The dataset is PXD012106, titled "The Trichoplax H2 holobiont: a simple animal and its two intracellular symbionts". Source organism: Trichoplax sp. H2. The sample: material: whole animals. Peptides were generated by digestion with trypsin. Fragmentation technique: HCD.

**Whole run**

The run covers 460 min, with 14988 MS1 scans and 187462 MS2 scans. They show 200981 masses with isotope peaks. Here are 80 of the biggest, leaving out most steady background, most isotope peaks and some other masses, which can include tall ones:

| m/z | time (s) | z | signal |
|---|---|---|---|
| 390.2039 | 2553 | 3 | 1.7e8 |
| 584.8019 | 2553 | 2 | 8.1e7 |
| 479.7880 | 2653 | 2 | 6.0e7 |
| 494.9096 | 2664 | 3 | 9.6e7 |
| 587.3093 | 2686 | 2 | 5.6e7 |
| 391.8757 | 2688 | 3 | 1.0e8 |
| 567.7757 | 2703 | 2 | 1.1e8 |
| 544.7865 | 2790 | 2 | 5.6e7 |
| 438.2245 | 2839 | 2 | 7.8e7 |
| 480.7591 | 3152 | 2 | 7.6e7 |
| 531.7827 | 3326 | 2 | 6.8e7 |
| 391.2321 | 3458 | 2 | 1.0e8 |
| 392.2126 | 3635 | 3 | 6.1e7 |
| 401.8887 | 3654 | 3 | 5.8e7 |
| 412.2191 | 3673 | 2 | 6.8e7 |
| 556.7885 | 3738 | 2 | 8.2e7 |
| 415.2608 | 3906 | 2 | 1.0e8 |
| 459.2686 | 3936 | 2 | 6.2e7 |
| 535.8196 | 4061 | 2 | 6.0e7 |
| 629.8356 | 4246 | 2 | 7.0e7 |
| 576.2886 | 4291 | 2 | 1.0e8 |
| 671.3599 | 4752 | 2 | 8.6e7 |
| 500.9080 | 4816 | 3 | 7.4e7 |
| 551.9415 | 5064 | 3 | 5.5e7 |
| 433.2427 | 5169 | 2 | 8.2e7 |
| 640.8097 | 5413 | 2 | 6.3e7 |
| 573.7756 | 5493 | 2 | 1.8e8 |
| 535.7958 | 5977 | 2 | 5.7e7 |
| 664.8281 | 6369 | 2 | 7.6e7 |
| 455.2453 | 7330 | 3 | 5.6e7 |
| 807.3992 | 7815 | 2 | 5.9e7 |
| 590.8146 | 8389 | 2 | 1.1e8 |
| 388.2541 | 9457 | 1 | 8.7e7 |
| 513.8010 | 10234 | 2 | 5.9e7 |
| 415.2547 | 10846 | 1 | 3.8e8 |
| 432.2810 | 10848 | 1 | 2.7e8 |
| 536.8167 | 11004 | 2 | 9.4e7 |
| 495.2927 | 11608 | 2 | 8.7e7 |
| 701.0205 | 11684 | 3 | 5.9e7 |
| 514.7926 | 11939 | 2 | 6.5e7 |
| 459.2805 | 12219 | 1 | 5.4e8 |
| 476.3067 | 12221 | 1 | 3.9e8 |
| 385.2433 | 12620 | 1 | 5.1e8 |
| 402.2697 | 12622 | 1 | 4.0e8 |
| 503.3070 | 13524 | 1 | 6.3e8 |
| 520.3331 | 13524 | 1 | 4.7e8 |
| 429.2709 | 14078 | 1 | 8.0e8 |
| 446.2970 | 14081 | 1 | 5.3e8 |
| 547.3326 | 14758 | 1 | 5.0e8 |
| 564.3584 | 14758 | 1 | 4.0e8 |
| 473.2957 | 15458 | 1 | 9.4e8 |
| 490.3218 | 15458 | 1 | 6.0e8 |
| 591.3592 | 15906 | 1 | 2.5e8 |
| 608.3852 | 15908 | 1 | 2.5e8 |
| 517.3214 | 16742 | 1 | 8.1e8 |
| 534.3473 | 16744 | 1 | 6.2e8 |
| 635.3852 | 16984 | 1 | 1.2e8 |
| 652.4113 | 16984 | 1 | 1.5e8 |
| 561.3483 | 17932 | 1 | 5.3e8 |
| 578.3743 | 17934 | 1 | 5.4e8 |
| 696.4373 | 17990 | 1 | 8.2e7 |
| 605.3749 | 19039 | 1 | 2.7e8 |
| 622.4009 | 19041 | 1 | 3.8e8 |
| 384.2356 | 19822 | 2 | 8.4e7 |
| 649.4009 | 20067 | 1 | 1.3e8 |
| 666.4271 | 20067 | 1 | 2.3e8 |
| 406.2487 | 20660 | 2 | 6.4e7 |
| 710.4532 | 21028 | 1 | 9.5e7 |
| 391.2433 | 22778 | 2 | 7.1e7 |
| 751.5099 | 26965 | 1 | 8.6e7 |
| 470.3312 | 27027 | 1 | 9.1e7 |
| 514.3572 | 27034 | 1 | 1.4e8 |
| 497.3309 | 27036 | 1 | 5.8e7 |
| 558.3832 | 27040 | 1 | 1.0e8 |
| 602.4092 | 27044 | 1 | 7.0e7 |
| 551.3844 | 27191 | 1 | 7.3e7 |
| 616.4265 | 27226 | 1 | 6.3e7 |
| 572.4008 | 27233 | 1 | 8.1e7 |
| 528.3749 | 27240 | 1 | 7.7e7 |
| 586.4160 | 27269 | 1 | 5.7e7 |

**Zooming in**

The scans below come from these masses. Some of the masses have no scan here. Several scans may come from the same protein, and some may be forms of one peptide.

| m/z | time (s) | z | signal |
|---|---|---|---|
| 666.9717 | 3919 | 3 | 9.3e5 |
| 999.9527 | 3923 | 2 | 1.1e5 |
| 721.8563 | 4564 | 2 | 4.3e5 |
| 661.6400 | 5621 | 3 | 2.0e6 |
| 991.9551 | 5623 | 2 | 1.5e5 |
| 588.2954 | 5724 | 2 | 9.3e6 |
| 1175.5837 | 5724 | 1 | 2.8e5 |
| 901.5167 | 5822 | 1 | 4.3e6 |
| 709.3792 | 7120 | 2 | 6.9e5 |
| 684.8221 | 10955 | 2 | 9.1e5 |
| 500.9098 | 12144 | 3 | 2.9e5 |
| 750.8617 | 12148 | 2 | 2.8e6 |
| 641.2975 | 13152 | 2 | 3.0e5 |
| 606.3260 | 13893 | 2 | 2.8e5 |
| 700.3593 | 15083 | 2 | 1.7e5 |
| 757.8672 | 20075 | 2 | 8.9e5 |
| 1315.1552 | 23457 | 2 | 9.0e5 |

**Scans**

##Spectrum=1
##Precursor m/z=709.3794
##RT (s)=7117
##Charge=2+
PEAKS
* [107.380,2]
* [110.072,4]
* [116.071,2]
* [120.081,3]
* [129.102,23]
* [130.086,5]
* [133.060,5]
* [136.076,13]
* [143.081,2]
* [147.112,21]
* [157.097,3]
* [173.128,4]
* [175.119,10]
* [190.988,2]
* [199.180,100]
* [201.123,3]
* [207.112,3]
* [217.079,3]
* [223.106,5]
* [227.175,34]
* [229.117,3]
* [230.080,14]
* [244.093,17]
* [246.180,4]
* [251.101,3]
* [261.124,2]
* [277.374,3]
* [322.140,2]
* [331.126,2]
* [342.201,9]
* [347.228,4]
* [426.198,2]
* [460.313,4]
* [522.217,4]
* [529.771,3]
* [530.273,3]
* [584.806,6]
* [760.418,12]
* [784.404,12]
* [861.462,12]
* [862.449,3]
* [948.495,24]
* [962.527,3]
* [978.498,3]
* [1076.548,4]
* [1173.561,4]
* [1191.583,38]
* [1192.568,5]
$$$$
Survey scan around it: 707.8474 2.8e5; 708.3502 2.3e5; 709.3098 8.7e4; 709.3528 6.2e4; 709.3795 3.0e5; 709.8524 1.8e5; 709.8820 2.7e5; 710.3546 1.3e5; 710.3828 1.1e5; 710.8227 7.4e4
Annotation:
ion	m/z
y1 +K	147.112
y2 +V	246.180
y3 +T	347.228
y4 +L	460.313
y7 +GNE	760.418
y8 +T	861.462
y9 +S	948.495
y10 +Q	1076.548
y11 +D	1191.583
b2 +II	227.175
b3 +D	342.201
y1-H2O	129.102
y1-NH3	130.086
y10-H2O++	529.771
y10-NH3++	530.273
y11-H2O	1173.561
a2	199.180
internal TV-CO	173.128
internal TV	201.123
internal ID	229.117
internal DQ	244.093
internal DQS	331.126
ID: IIDQSTGNELTVK
Estimated confidence: 0.99

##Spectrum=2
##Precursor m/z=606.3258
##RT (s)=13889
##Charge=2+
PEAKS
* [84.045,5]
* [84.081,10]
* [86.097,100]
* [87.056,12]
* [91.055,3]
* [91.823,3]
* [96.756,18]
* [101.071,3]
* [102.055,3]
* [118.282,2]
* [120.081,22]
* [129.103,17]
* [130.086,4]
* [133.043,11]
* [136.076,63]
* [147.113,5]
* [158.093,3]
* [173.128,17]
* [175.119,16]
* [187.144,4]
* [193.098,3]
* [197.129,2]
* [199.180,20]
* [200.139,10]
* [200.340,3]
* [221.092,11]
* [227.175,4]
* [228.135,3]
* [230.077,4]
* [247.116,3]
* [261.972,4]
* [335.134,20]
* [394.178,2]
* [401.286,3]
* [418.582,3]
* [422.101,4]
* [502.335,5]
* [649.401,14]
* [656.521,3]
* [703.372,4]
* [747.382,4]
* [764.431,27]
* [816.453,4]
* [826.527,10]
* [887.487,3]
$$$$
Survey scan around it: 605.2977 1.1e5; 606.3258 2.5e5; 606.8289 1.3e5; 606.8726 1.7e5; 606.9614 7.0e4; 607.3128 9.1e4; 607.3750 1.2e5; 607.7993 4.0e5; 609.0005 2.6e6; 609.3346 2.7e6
Annotation:
ion	m/z
y1 +R	175.119
y3 +II	401.286
y4 +T	502.335
y5 +F	649.401
y6 +D	764.431
b2 +YG	221.092
b3 +N	335.134
y1-NH3	158.093
a2	193.098
internal II-CO	199.180
internal NI-CO	200.139
internal II	227.175
internal NI	228.135
immonium L/I	86.097
immonium N	87.056
immonium F	120.081
immonium Y	136.076
ID: YGNIDFTIIR
Estimated confidence: 0.99

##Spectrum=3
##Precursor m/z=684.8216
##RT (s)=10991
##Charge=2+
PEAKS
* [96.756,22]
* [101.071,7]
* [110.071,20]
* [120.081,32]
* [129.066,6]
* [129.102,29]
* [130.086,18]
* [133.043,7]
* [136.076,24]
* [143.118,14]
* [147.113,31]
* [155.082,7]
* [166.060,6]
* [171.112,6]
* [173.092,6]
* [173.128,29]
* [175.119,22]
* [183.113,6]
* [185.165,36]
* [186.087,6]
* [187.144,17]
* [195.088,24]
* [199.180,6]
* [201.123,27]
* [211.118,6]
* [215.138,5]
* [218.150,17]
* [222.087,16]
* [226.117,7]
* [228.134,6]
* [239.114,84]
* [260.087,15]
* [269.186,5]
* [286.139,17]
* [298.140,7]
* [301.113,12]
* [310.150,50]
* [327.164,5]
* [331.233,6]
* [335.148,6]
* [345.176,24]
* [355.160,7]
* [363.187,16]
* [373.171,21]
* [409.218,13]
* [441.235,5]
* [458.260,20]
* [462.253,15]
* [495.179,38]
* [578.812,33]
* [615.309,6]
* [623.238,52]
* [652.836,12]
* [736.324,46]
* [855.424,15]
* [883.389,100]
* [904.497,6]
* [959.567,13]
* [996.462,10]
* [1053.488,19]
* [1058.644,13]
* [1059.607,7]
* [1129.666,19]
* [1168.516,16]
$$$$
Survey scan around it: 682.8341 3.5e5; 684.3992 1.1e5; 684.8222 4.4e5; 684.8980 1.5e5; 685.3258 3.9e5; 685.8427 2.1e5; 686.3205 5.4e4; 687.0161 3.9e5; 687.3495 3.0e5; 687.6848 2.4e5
Annotation:
ion	m/z
y1 +R	175.119
y2 +C(+57.02)	335.148
y3 +C(+57.02)	495.179
y4 +Q	623.238
y5 +L	736.324
y6 +F	883.389
y7 +L	996.462
y8 +G	1053.488
y9 +D	1168.516
b2 +LS	201.123
b4 +DG	373.171
b2-H2O	183.113
b3-H2O	298.140
b4-H2O	355.160
b6-H2O	615.309
a2	173.128
a4	345.176
internal SDG	260.087
internal DGL	286.139
immonium Q	101.071
immonium F	120.081
immonium C(cam)	133.043
ID: LSDGLFLQC(+57.02)C(+57.02)R
Estimated confidence: 0.99
Likely also present: AGGDTIM(+15.99)FVVTDK, charge 2, m/z 685.34; its peaks: b2 129.066, y1 147.113, b3 186.087, b4 301.113, y3 363.187, y4 462.253, y7 855.424

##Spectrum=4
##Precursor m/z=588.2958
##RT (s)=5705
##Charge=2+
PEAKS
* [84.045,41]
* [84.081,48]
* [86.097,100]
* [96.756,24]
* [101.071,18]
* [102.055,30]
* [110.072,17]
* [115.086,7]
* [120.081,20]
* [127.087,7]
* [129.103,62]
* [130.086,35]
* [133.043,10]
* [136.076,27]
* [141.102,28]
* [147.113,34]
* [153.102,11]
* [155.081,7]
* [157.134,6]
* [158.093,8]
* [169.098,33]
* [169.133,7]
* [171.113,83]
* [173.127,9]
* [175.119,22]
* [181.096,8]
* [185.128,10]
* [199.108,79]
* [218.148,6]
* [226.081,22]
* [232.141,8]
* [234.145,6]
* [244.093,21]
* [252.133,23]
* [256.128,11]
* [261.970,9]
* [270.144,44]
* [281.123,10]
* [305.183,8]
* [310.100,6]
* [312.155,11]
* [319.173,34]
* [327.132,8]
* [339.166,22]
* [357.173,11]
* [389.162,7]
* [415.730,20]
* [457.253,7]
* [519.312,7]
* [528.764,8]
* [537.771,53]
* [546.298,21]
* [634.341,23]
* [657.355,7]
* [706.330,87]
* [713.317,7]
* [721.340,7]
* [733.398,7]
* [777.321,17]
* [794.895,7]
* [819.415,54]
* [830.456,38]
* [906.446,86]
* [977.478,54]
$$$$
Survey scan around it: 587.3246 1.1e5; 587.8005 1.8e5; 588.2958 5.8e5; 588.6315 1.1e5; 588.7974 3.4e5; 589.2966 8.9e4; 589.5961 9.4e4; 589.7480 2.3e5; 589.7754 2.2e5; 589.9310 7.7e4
Annotation:
ion	m/z
y1 +R	175.119
y2 +G	232.141
y3 +S	319.173
y5 +NL	546.298
y6 +C(+57.02)	706.330
y7 +L	819.415
y8 +S	906.446
y9 +A	977.478
y10++ +P	537.771
b2 +TP	199.108
b3 +A	270.144
b4 +S	357.173
y1-NH3	158.093
y10-H2O++	528.764
b2-H2O	181.096
b3-H2O	252.133
b4-H2O	339.166
a2	171.113
internal PA-CO	141.102
internal PA	169.098
internal PAS	256.128
immonium L/I	86.097
immonium C(cam)	133.043
ID: TPASLC(+57.02)NLSGR
Estimated confidence: 0.99

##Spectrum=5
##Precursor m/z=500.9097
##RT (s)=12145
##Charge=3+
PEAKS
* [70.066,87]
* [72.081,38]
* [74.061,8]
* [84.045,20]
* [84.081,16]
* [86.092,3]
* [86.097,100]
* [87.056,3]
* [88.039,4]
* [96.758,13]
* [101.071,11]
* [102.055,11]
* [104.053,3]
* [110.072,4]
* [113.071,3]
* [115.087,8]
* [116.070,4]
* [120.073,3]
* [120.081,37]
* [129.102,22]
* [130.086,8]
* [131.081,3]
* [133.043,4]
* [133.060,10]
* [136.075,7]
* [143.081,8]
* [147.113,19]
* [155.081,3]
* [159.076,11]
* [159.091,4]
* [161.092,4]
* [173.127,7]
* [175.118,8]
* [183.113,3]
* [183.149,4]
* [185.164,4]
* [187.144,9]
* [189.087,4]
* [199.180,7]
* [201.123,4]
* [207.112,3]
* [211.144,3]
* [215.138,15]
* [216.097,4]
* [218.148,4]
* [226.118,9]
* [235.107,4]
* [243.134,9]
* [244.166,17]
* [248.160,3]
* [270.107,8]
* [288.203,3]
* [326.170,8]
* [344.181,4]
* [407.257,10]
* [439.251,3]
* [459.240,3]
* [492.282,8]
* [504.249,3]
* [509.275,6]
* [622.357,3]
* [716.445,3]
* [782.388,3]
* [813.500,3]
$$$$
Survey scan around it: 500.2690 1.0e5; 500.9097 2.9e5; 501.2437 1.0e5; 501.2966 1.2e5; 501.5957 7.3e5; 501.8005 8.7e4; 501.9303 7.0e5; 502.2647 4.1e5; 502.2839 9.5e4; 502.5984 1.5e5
Annotation:
ion	m/z
y1 +K	147.113
y1++	74.061
y2 +T	248.160
y4 +FN	509.275
y5 +L	622.357
y6 +C(+57.02)	782.388
y8++ +PQ	504.249
b2 +AS	159.076
y1-H2O	129.102
y1-NH3	130.086
y2-NH3++	116.070
a2	131.081
internal SF-CO	207.112
internal NT	216.097
internal PQ	226.118
internal SF	235.107
immonium P	70.066
immonium Q-NH3	84.045
immonium K-NH3	84.081
immonium L/I	86.097
immonium N	87.056
immonium Q	101.071
immonium F	120.081
immonium C(cam)	133.043
ID: ASSFTPQC(+57.02)LFNTK
Estimated confidence: 0.99

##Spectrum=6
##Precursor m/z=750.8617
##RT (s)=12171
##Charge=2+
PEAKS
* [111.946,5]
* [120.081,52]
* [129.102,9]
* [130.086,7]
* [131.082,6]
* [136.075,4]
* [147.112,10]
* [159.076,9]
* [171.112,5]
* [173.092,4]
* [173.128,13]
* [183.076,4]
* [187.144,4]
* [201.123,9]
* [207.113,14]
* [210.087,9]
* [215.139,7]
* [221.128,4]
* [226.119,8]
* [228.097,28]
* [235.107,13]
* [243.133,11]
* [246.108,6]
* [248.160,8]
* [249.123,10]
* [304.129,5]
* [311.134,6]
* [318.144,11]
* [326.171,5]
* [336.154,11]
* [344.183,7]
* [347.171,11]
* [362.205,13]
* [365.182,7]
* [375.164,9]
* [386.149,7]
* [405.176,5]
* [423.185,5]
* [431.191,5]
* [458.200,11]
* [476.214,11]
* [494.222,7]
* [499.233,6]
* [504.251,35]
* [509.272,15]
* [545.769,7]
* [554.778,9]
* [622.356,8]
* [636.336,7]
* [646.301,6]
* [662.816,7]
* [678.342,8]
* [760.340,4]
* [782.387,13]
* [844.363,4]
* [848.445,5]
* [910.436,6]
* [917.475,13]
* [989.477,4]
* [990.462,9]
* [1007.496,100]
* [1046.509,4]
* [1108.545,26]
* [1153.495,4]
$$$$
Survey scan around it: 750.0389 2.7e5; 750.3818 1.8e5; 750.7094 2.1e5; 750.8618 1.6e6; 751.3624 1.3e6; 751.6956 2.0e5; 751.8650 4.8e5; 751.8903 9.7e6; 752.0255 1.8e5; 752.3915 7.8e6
The same neutral mass as scan 5, at another charge and at about the same time. Recurring here: scan 5's b2, y1, y2, y4, y5, y6 and y8++.
Annotation:
ion	m/z
y1 +K	147.112
y2 +T	248.160
y3 +N	362.205
y4 +F	509.272
y5 +L	622.356
y6 +C(+57.02)	782.387
y7 +Q	910.436
y8 +P	1007.496
y8++	504.251
y9 +T	1108.545
y9++	554.778
b2 +AS	159.076
b3 +S	246.108
b5 +FT	494.222
y1-H2O	129.102
y1-NH3	130.086
y8-H2O	989.477
y8-NH3	990.462
y9-H2O++	545.769
y11-H2O++	662.816
b3-H2O	228.097
b4-H2O	375.164
b5-H2O	476.214
a2	131.082
internal SF-CO	207.113
internal FT-CO	221.128
internal PQ	226.119
internal SF	235.107
internal FT	249.123
internal SFT-H2O	318.144
internal SFT	336.154
internal PQC(+57.02)	386.149
internal SSFT	423.185
internal PQC(+57.02)L	499.233
internal PQC(+57.02)LF	646.301
internal PQC(+57.02)LFN	760.340
immonium F	120.081
ID: ASSFTPQC(+57.02)LFNTK
Estimated confidence: 0.99

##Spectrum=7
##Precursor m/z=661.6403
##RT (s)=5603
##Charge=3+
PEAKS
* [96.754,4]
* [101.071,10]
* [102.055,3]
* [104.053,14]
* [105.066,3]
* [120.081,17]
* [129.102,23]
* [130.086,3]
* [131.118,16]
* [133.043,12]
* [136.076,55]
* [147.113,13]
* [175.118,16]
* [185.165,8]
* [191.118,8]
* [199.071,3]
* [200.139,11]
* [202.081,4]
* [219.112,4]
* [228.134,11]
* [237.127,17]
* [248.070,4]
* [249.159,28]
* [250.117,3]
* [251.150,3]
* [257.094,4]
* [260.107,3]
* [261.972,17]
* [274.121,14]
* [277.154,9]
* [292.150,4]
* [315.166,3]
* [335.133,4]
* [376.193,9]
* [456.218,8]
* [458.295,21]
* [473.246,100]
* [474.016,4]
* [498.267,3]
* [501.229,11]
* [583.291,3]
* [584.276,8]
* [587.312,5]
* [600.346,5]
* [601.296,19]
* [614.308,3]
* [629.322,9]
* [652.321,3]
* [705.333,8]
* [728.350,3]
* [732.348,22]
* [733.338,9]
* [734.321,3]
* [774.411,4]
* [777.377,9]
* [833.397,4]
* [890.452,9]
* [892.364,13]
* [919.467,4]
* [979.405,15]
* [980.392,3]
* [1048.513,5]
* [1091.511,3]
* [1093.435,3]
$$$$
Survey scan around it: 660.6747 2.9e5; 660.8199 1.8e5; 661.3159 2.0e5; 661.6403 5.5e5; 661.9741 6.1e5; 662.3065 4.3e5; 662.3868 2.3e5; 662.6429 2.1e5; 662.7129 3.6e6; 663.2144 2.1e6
Annotation:
ion	m/z
y1 +R	175.118
y3 +SN	376.193
y4 +P	473.246
y4++	237.127
y5 +Q	601.296
y6 +M	732.348
y7 +C(+57.02)	892.364
y8 +S	979.405
y9 +N	1093.435
b2 +YI	277.154
b7	777.377
b8 +L	890.452
y4-NH3	456.218
y5-H2O	583.291
y5-NH3	584.276
y5-H2O++	292.150
a2	249.159
internal LN-CO	200.139
internal NS	202.081
internal LN	228.134
internal SC(+57.02)	248.070
internal MQ	260.107
internal LNS	315.166
immonium Q	101.071
immonium E	102.055
immonium M	104.053
immonium C(cam)	133.043
immonium Y	136.076
ID: YIKDEGALNSC(+57.02)MQPSNR
Estimated confidence: 0.99

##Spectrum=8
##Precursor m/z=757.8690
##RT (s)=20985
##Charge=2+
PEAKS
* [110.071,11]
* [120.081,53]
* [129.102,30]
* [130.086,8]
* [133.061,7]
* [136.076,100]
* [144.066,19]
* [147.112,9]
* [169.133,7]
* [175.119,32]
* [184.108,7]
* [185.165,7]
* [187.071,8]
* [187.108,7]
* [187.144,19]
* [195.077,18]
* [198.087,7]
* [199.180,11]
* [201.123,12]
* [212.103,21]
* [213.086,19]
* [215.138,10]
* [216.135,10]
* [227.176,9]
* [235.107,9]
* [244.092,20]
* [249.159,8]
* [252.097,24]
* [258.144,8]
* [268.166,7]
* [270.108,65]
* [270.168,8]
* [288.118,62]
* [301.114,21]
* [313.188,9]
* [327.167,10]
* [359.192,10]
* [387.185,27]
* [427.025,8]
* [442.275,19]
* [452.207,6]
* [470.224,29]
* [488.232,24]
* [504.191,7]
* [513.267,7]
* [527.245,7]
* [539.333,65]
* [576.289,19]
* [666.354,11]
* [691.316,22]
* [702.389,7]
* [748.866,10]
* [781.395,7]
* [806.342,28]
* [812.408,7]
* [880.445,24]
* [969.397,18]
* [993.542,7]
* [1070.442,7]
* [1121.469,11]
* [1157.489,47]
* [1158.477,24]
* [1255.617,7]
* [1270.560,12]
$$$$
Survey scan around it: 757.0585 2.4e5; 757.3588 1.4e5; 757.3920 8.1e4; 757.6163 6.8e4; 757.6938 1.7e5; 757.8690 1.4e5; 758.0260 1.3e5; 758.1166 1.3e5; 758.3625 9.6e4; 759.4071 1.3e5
Annotation:
ion	m/z
y1 +R	175.119
y5	666.354
y6 +D	781.395
y7 +V	880.445
y8 +I	993.542
y10 +DF	1255.617
b4-H2O	504.191
parent-H2O++	748.866
immonium F	120.081
immonium Y	136.076
ID: QMDFIVDYINTR
Estimated confidence: 0.80
Alternatives: anything else (prob. 0.20)

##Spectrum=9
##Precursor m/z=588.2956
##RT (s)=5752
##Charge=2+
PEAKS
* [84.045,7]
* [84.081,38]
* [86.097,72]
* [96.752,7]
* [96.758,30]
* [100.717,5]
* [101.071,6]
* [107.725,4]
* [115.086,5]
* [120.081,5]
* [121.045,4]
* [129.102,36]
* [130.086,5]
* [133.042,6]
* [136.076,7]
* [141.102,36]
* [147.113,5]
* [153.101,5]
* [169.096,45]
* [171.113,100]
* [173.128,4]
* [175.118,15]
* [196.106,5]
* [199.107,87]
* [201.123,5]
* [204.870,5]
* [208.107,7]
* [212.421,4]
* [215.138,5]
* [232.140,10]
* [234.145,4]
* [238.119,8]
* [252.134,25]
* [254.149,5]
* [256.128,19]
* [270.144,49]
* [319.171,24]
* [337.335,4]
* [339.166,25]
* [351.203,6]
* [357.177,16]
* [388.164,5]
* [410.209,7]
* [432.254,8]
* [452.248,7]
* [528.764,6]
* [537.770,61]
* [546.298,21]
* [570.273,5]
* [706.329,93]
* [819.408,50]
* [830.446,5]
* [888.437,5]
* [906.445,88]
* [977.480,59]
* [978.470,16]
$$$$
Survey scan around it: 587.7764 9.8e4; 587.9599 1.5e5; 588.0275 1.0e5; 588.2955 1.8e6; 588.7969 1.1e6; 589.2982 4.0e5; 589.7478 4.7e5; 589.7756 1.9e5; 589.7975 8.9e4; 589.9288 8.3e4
The same precursor as scan 4. The peaks in common include scan 4's y2, y3, y5, y6, y7, y8, y9 and y10++.
Annotation:
ion	m/z
y1 +R	175.118
y2 +G	232.140
y3 +S	319.171
y4 +L	432.254
y5 +N	546.298
y6 +C(+57.02)	706.329
y7 +L	819.408
y7++	410.209
y8 +S	906.445
y9 +A	977.480
y10++ +P	537.770
b2 +TP	199.107
b3 +A	270.144
b4 +S	357.177
y8-H2O	888.437
y10-H2O++	528.764
b3-H2O	252.134
b4-H2O	339.166
b5-H2O	452.248
a2	171.113
internal PA-CO	141.102
internal PA	169.096
internal SL-CO	173.128
internal SL	201.123
internal PAS-H2O	238.119
internal PAS	256.128
internal LC(+57.02)N	388.164
immonium L/I	86.097
immonium C(cam)	133.042
ID: TPASLC(+57.02)NLSGR
Estimated confidence: 0.99

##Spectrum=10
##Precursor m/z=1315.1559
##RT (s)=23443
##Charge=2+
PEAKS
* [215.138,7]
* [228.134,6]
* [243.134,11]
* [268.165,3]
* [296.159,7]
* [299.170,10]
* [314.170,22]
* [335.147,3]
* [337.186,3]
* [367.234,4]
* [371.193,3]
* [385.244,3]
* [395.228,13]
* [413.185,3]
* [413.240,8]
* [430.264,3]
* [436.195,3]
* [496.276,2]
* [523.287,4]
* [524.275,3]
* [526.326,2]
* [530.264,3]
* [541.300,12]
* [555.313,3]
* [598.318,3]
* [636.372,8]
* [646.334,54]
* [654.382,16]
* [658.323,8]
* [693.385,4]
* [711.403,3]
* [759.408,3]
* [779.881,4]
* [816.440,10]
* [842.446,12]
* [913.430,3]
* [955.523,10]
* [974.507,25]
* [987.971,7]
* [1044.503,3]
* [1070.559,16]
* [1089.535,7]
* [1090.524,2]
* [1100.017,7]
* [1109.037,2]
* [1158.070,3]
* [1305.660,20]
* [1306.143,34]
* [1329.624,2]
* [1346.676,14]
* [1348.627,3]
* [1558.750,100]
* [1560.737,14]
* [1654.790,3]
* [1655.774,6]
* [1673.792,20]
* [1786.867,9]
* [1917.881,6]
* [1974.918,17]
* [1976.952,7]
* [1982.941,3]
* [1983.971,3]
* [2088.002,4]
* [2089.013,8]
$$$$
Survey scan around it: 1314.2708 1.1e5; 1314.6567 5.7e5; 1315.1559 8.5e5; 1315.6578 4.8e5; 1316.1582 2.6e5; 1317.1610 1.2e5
Annotation: -
ID: no peptide assigned

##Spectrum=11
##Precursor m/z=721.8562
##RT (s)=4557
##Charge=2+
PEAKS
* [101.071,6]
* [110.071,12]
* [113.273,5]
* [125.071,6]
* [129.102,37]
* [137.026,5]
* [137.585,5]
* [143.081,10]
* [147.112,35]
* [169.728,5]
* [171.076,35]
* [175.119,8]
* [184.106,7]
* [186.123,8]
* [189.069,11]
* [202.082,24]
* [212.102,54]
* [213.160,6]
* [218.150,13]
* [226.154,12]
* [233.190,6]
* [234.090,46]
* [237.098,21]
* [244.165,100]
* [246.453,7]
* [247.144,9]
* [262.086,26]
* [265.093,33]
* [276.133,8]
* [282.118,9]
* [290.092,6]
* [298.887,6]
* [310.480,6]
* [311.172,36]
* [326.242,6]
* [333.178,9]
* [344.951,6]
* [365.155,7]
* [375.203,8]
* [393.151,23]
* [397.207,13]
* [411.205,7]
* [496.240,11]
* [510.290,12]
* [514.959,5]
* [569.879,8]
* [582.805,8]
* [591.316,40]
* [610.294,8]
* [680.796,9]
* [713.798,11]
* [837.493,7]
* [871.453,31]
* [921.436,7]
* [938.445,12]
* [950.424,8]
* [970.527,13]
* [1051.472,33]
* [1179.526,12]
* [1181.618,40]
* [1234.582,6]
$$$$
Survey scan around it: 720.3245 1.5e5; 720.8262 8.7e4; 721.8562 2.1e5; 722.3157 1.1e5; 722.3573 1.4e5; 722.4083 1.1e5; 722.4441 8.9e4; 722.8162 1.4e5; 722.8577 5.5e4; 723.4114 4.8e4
Annotation:
ion	m/z
y1 +K	147.112
y2 +P	244.165
y9	871.453
y10 +V	970.527
y12 +PN	1181.618
y12++	591.316
b2 +C(+57.02)T	262.086
y1-H2O	129.102
y2-H2O	226.154
y12-NH3++	582.805
a2	234.090
internal PNV	311.172
immonium Q	101.071
ID: C(+57.02)TPNVGTGQNAVPK
Estimated confidence: 0.90

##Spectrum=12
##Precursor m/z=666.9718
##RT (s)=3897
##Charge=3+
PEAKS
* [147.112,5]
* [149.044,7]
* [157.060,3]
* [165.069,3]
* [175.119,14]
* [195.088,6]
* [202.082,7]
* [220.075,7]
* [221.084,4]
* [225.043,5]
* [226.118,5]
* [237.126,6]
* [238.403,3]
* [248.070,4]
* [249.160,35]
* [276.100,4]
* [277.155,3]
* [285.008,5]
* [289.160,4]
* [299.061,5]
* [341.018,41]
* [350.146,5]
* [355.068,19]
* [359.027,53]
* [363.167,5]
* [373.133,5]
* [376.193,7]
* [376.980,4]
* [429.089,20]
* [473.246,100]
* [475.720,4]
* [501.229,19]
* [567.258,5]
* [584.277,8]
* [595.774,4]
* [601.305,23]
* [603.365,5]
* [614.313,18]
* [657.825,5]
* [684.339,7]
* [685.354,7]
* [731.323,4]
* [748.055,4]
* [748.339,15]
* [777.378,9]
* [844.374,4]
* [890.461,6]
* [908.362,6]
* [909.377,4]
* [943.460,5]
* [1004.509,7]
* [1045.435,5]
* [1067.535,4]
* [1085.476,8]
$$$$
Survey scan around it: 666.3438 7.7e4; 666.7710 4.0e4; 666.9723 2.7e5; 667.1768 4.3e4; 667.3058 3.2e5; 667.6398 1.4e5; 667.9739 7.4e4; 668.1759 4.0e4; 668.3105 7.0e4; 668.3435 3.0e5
Against scan 7, the neutral mass is about 15.99 Da heavier. Recurring here: scan 7's b2, b7, b8, y1, y3, y4, y4++ and y5. Moved by the same mass: scan 7's y6 to 748.339, y7 to 908.362.
Annotation:
ion	m/z
y1 +R	175.119
y2 +N	289.160
y3 +S	376.193
y4 +P	473.246
y4++	237.126
y5 +Q	601.305
y6 +M(+15.99)	748.339
y7 +C(+57.02)	908.362
b2 +YI	277.155
b7	777.378
b8 +L	890.461
b9 +N	1004.509
y5-NH3	584.277
y6-CH4SO	684.339
y6-NH3	731.323
y7-CH4SO	844.374
a2	249.160
internal NS	202.082
internal SC(+57.02)-CO	220.075
internal QP	226.118
internal SC(+57.02)	248.070
internal M(+15.99)Q	276.100
internal DEGA	373.133
ID: YIKDEGALNSC(+57.02)M(+15.99)QPSNR
Estimated confidence: 0.99

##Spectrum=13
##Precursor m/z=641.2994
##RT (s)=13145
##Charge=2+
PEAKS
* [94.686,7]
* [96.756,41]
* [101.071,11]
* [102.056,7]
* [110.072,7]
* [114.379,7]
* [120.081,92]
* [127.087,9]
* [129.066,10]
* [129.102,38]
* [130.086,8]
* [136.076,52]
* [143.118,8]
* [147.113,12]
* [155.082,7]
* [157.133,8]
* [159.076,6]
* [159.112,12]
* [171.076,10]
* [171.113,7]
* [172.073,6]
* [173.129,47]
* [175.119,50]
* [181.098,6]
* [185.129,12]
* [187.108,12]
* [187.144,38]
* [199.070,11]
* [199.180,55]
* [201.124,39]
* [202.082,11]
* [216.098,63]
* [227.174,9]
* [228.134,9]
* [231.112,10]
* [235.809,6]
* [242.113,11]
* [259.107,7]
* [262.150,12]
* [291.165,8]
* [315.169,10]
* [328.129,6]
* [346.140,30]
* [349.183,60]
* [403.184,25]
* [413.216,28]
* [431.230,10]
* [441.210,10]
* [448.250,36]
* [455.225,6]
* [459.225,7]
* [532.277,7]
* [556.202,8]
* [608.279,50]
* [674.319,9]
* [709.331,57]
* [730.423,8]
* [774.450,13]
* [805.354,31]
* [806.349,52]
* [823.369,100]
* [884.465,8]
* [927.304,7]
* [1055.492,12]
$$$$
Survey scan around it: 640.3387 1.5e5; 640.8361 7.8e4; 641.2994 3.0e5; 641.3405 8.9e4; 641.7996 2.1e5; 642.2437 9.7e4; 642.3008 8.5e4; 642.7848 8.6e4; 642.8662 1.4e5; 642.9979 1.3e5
Annotation:
ion	m/z
y1 +R	175.119
y2 +S	262.150
y3 +S	349.183
y4 +V	448.250
y5 +C(+57.02)	608.279
y6 +T	709.331
y7 +N	823.369
b2 +(-17.03)-QF	259.107
b3 +S	346.140
b4 +L	459.225
b6 +NT	674.319
y4-NH3	431.230
y7-H2O	805.354
y7-NH3	806.349
y7-H2O++	403.184
b3-H2O	328.129
b4-H2O	441.210
a2	231.112
internal VS-CO	159.112
internal SL-CO	173.129
internal VS	187.108
internal SL	201.124
internal NT	216.098
internal LN	228.134
internal SLN	315.169
immonium Q	101.071
immonium F	120.081
ID: (-17.03)-QFSLNTC(+57.02)VSSR
Estimated confidence: 0.99

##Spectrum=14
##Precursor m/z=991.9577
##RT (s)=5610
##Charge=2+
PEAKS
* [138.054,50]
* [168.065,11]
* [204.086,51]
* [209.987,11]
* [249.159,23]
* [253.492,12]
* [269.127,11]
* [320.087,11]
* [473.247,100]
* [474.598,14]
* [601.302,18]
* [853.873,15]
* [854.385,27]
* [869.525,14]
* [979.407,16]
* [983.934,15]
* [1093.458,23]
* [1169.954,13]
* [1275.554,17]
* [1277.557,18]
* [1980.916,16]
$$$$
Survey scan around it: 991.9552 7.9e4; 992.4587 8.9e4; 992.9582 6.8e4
The same neutral mass as scan 7, in a different charge state and at about the same time. The peaks in common include that scan's y4, y5, y8 and y9.
Annotation:
ion	m/z
y4	473.247
y5 +Q	601.302
y8 +SC(+57.02)M	979.407
y9 +N	1093.458
y11 +AL	1277.557
y15++	853.873
a2	249.159
ID: YIKDEGALNSC(+57.02)MQPSNR
Estimated confidence: 0.90

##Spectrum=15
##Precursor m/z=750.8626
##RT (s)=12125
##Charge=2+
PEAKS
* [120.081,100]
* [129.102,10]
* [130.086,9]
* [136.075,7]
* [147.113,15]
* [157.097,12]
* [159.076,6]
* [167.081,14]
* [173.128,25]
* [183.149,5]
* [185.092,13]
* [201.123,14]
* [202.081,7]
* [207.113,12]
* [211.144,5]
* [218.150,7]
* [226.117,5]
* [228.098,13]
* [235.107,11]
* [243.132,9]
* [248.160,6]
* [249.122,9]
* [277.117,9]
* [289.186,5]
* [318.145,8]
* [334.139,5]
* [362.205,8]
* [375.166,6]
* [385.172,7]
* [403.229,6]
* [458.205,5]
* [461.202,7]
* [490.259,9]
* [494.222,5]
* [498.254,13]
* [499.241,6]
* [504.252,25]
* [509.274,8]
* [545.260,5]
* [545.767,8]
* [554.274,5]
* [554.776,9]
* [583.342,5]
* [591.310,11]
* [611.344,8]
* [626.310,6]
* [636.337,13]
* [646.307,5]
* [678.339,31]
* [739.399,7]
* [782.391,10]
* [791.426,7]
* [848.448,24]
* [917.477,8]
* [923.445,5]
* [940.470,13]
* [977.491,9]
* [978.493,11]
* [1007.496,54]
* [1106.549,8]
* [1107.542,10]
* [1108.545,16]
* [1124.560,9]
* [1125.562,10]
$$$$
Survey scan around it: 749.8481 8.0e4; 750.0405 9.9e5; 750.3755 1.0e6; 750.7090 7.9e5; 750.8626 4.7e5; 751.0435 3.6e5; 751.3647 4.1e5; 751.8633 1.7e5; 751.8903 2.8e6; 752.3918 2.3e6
The same precursor as scan 6. Recurring here: that scan's y2, y3, y4, y6, y8, y8++, y9 and y9++.
Annotation:
ion	m/z
y1 +K	147.113
y2 +T	248.160
y3 +N	362.205
y4 +F	509.274
y6 +C(+57.02)L	782.391
y8 +PQ	1007.496
y8++	504.252
y9 +T	1108.545
y9++	554.776
b2 +AS	159.076
b5 +SFT	494.222
y1-H2O	129.102
y1-NH3	130.086
y9-H2O++	545.767
b3-H2O	228.098
b4-H2O	375.166
immonium F	120.081
ID: ASSFTPQC(+57.02)LFNTK
Estimated confidence: 0.99
Likely also present: LPTGEIQSNPSFEGLSTSNAAK, charge 3, m/z 750.04; its peaks: b2 211.144, y2 218.150, y3 289.186, y4 403.229, y5 490.259, b5 498.254, y6 591.310, b6 611.344, y7 678.339, b7 739.399, y8 791.426, y9 848.448, b9 940.470, y10 977.491, b11 1124.560

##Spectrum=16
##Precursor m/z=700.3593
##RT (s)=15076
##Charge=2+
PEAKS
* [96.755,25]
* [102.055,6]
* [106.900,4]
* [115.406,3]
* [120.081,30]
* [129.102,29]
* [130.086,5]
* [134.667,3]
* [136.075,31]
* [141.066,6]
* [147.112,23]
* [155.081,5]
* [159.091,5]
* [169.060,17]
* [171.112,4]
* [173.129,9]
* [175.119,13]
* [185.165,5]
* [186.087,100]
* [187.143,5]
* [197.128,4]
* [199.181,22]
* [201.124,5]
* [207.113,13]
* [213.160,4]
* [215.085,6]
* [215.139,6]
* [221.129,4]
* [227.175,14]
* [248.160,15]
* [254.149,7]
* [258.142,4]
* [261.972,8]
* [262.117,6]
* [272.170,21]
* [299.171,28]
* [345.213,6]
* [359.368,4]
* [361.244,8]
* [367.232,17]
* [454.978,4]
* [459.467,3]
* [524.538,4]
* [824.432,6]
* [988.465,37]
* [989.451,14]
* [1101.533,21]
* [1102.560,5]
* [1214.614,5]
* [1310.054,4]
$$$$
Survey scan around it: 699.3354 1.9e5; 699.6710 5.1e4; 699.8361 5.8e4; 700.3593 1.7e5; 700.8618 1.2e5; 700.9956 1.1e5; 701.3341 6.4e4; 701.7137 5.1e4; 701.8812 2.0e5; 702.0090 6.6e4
Annotation:
ion	m/z
y1 +K	147.112
y2 +T	248.160
y3 +L	361.244
y8	988.465
b2 +AN	186.087
b3 +L	299.171
y1-H2O	129.102
y1-NH3	130.086
b2-NH3	169.060
internal LT-CO	187.143
internal LT-H2O	197.128
internal LL-CO	199.181
internal LT	215.139
internal LL	227.175
immonium F	120.081
immonium Y	136.075
ID: ANLLDDSFYLTK
Estimated confidence: 0.99

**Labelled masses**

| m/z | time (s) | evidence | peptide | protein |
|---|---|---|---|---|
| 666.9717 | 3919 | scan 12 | YIKDEGALNSC(+57.02)M(+15.99)QPSNR | FZ domain-containing protein (B3SAP9) |
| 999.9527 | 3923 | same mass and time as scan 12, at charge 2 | YIKDEGALNSC(+57.02)M(+15.99)QPSNR | FZ domain-containing protein (B3SAP9) |
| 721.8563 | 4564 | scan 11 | C(+57.02)TPNVGTGQNAVPK | Aminopeptidase (B3RU69) |
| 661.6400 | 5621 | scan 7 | YIKDEGALNSC(+57.02)MQPSNR | FZ domain-containing protein (B3SAP9) |
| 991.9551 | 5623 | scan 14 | YIKDEGALNSC(+57.02)MQPSNR | FZ domain-containing protein (B3SAP9) |
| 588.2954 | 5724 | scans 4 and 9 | TPASLC(+57.02)NLSGR | FZ domain-containing protein (B3SAP9) |
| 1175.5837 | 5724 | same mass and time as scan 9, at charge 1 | TPASLC(+57.02)NLSGR | FZ domain-containing protein (B3SAP9) |
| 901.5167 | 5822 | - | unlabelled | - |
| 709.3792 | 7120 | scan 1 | IIDQSTGNELTVK | Aminopeptidase (B3RU69) |
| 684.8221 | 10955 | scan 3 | LSDGLFLQC(+57.02)C(+57.02)R | Isopropylmalate dehydrogenase-like domain-containing protein (B3S973) |
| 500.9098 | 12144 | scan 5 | ASSFTPQC(+57.02)LFNTK | FZ domain-containing protein (B3SAP9) |
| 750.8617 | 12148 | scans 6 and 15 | ASSFTPQC(+57.02)LFNTK | FZ domain-containing protein (B3SAP9) |
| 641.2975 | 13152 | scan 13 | (-17.03)-QFSLNTC(+57.02)VSSR | FZ domain-containing protein (B3SAP9) |
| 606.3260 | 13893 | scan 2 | YGNIDFTIIR | Isopropylmalate dehydrogenase-like domain-containing protein (B3S973) |
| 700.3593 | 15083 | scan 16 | ANLLDDSFYLTK | Aminopeptidase (B3RU69) |
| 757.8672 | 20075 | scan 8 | QMDFIVDYINTR (uncertain) | FZ domain-containing protein (B3SAP9), if the peptide is right |
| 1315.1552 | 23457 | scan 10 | unlabelled | - |

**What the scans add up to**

- Scans 1, 11 and 16: 3 peptides of Aminopeptidase (TRIADDRAFT_442, B3RU69, Trichoplax adhaerens). These scans cover residues 67-79, 576-587 and 831-844 of its 867 residues.
- Scans 2 and 3: 2 peptides of Isopropylmalate dehydrogenase-like domain-containing protein (TRIADDRAFT_31316, B3S973, Trichoplax adhaerens). These scans cover residues 26-35 and 95-105 of its 255 residues.
- Scans 4, 5, 6, 7, 9, 12, 13, 14 and 15: 4 peptides of FZ domain-containing protein (TRIADDRAFT_61336, B3SAP9, Trichoplax adhaerens). These scans cover residues 36-52, 86-98 and 142-163 of its 296 residues. Scan 8 may belong here too.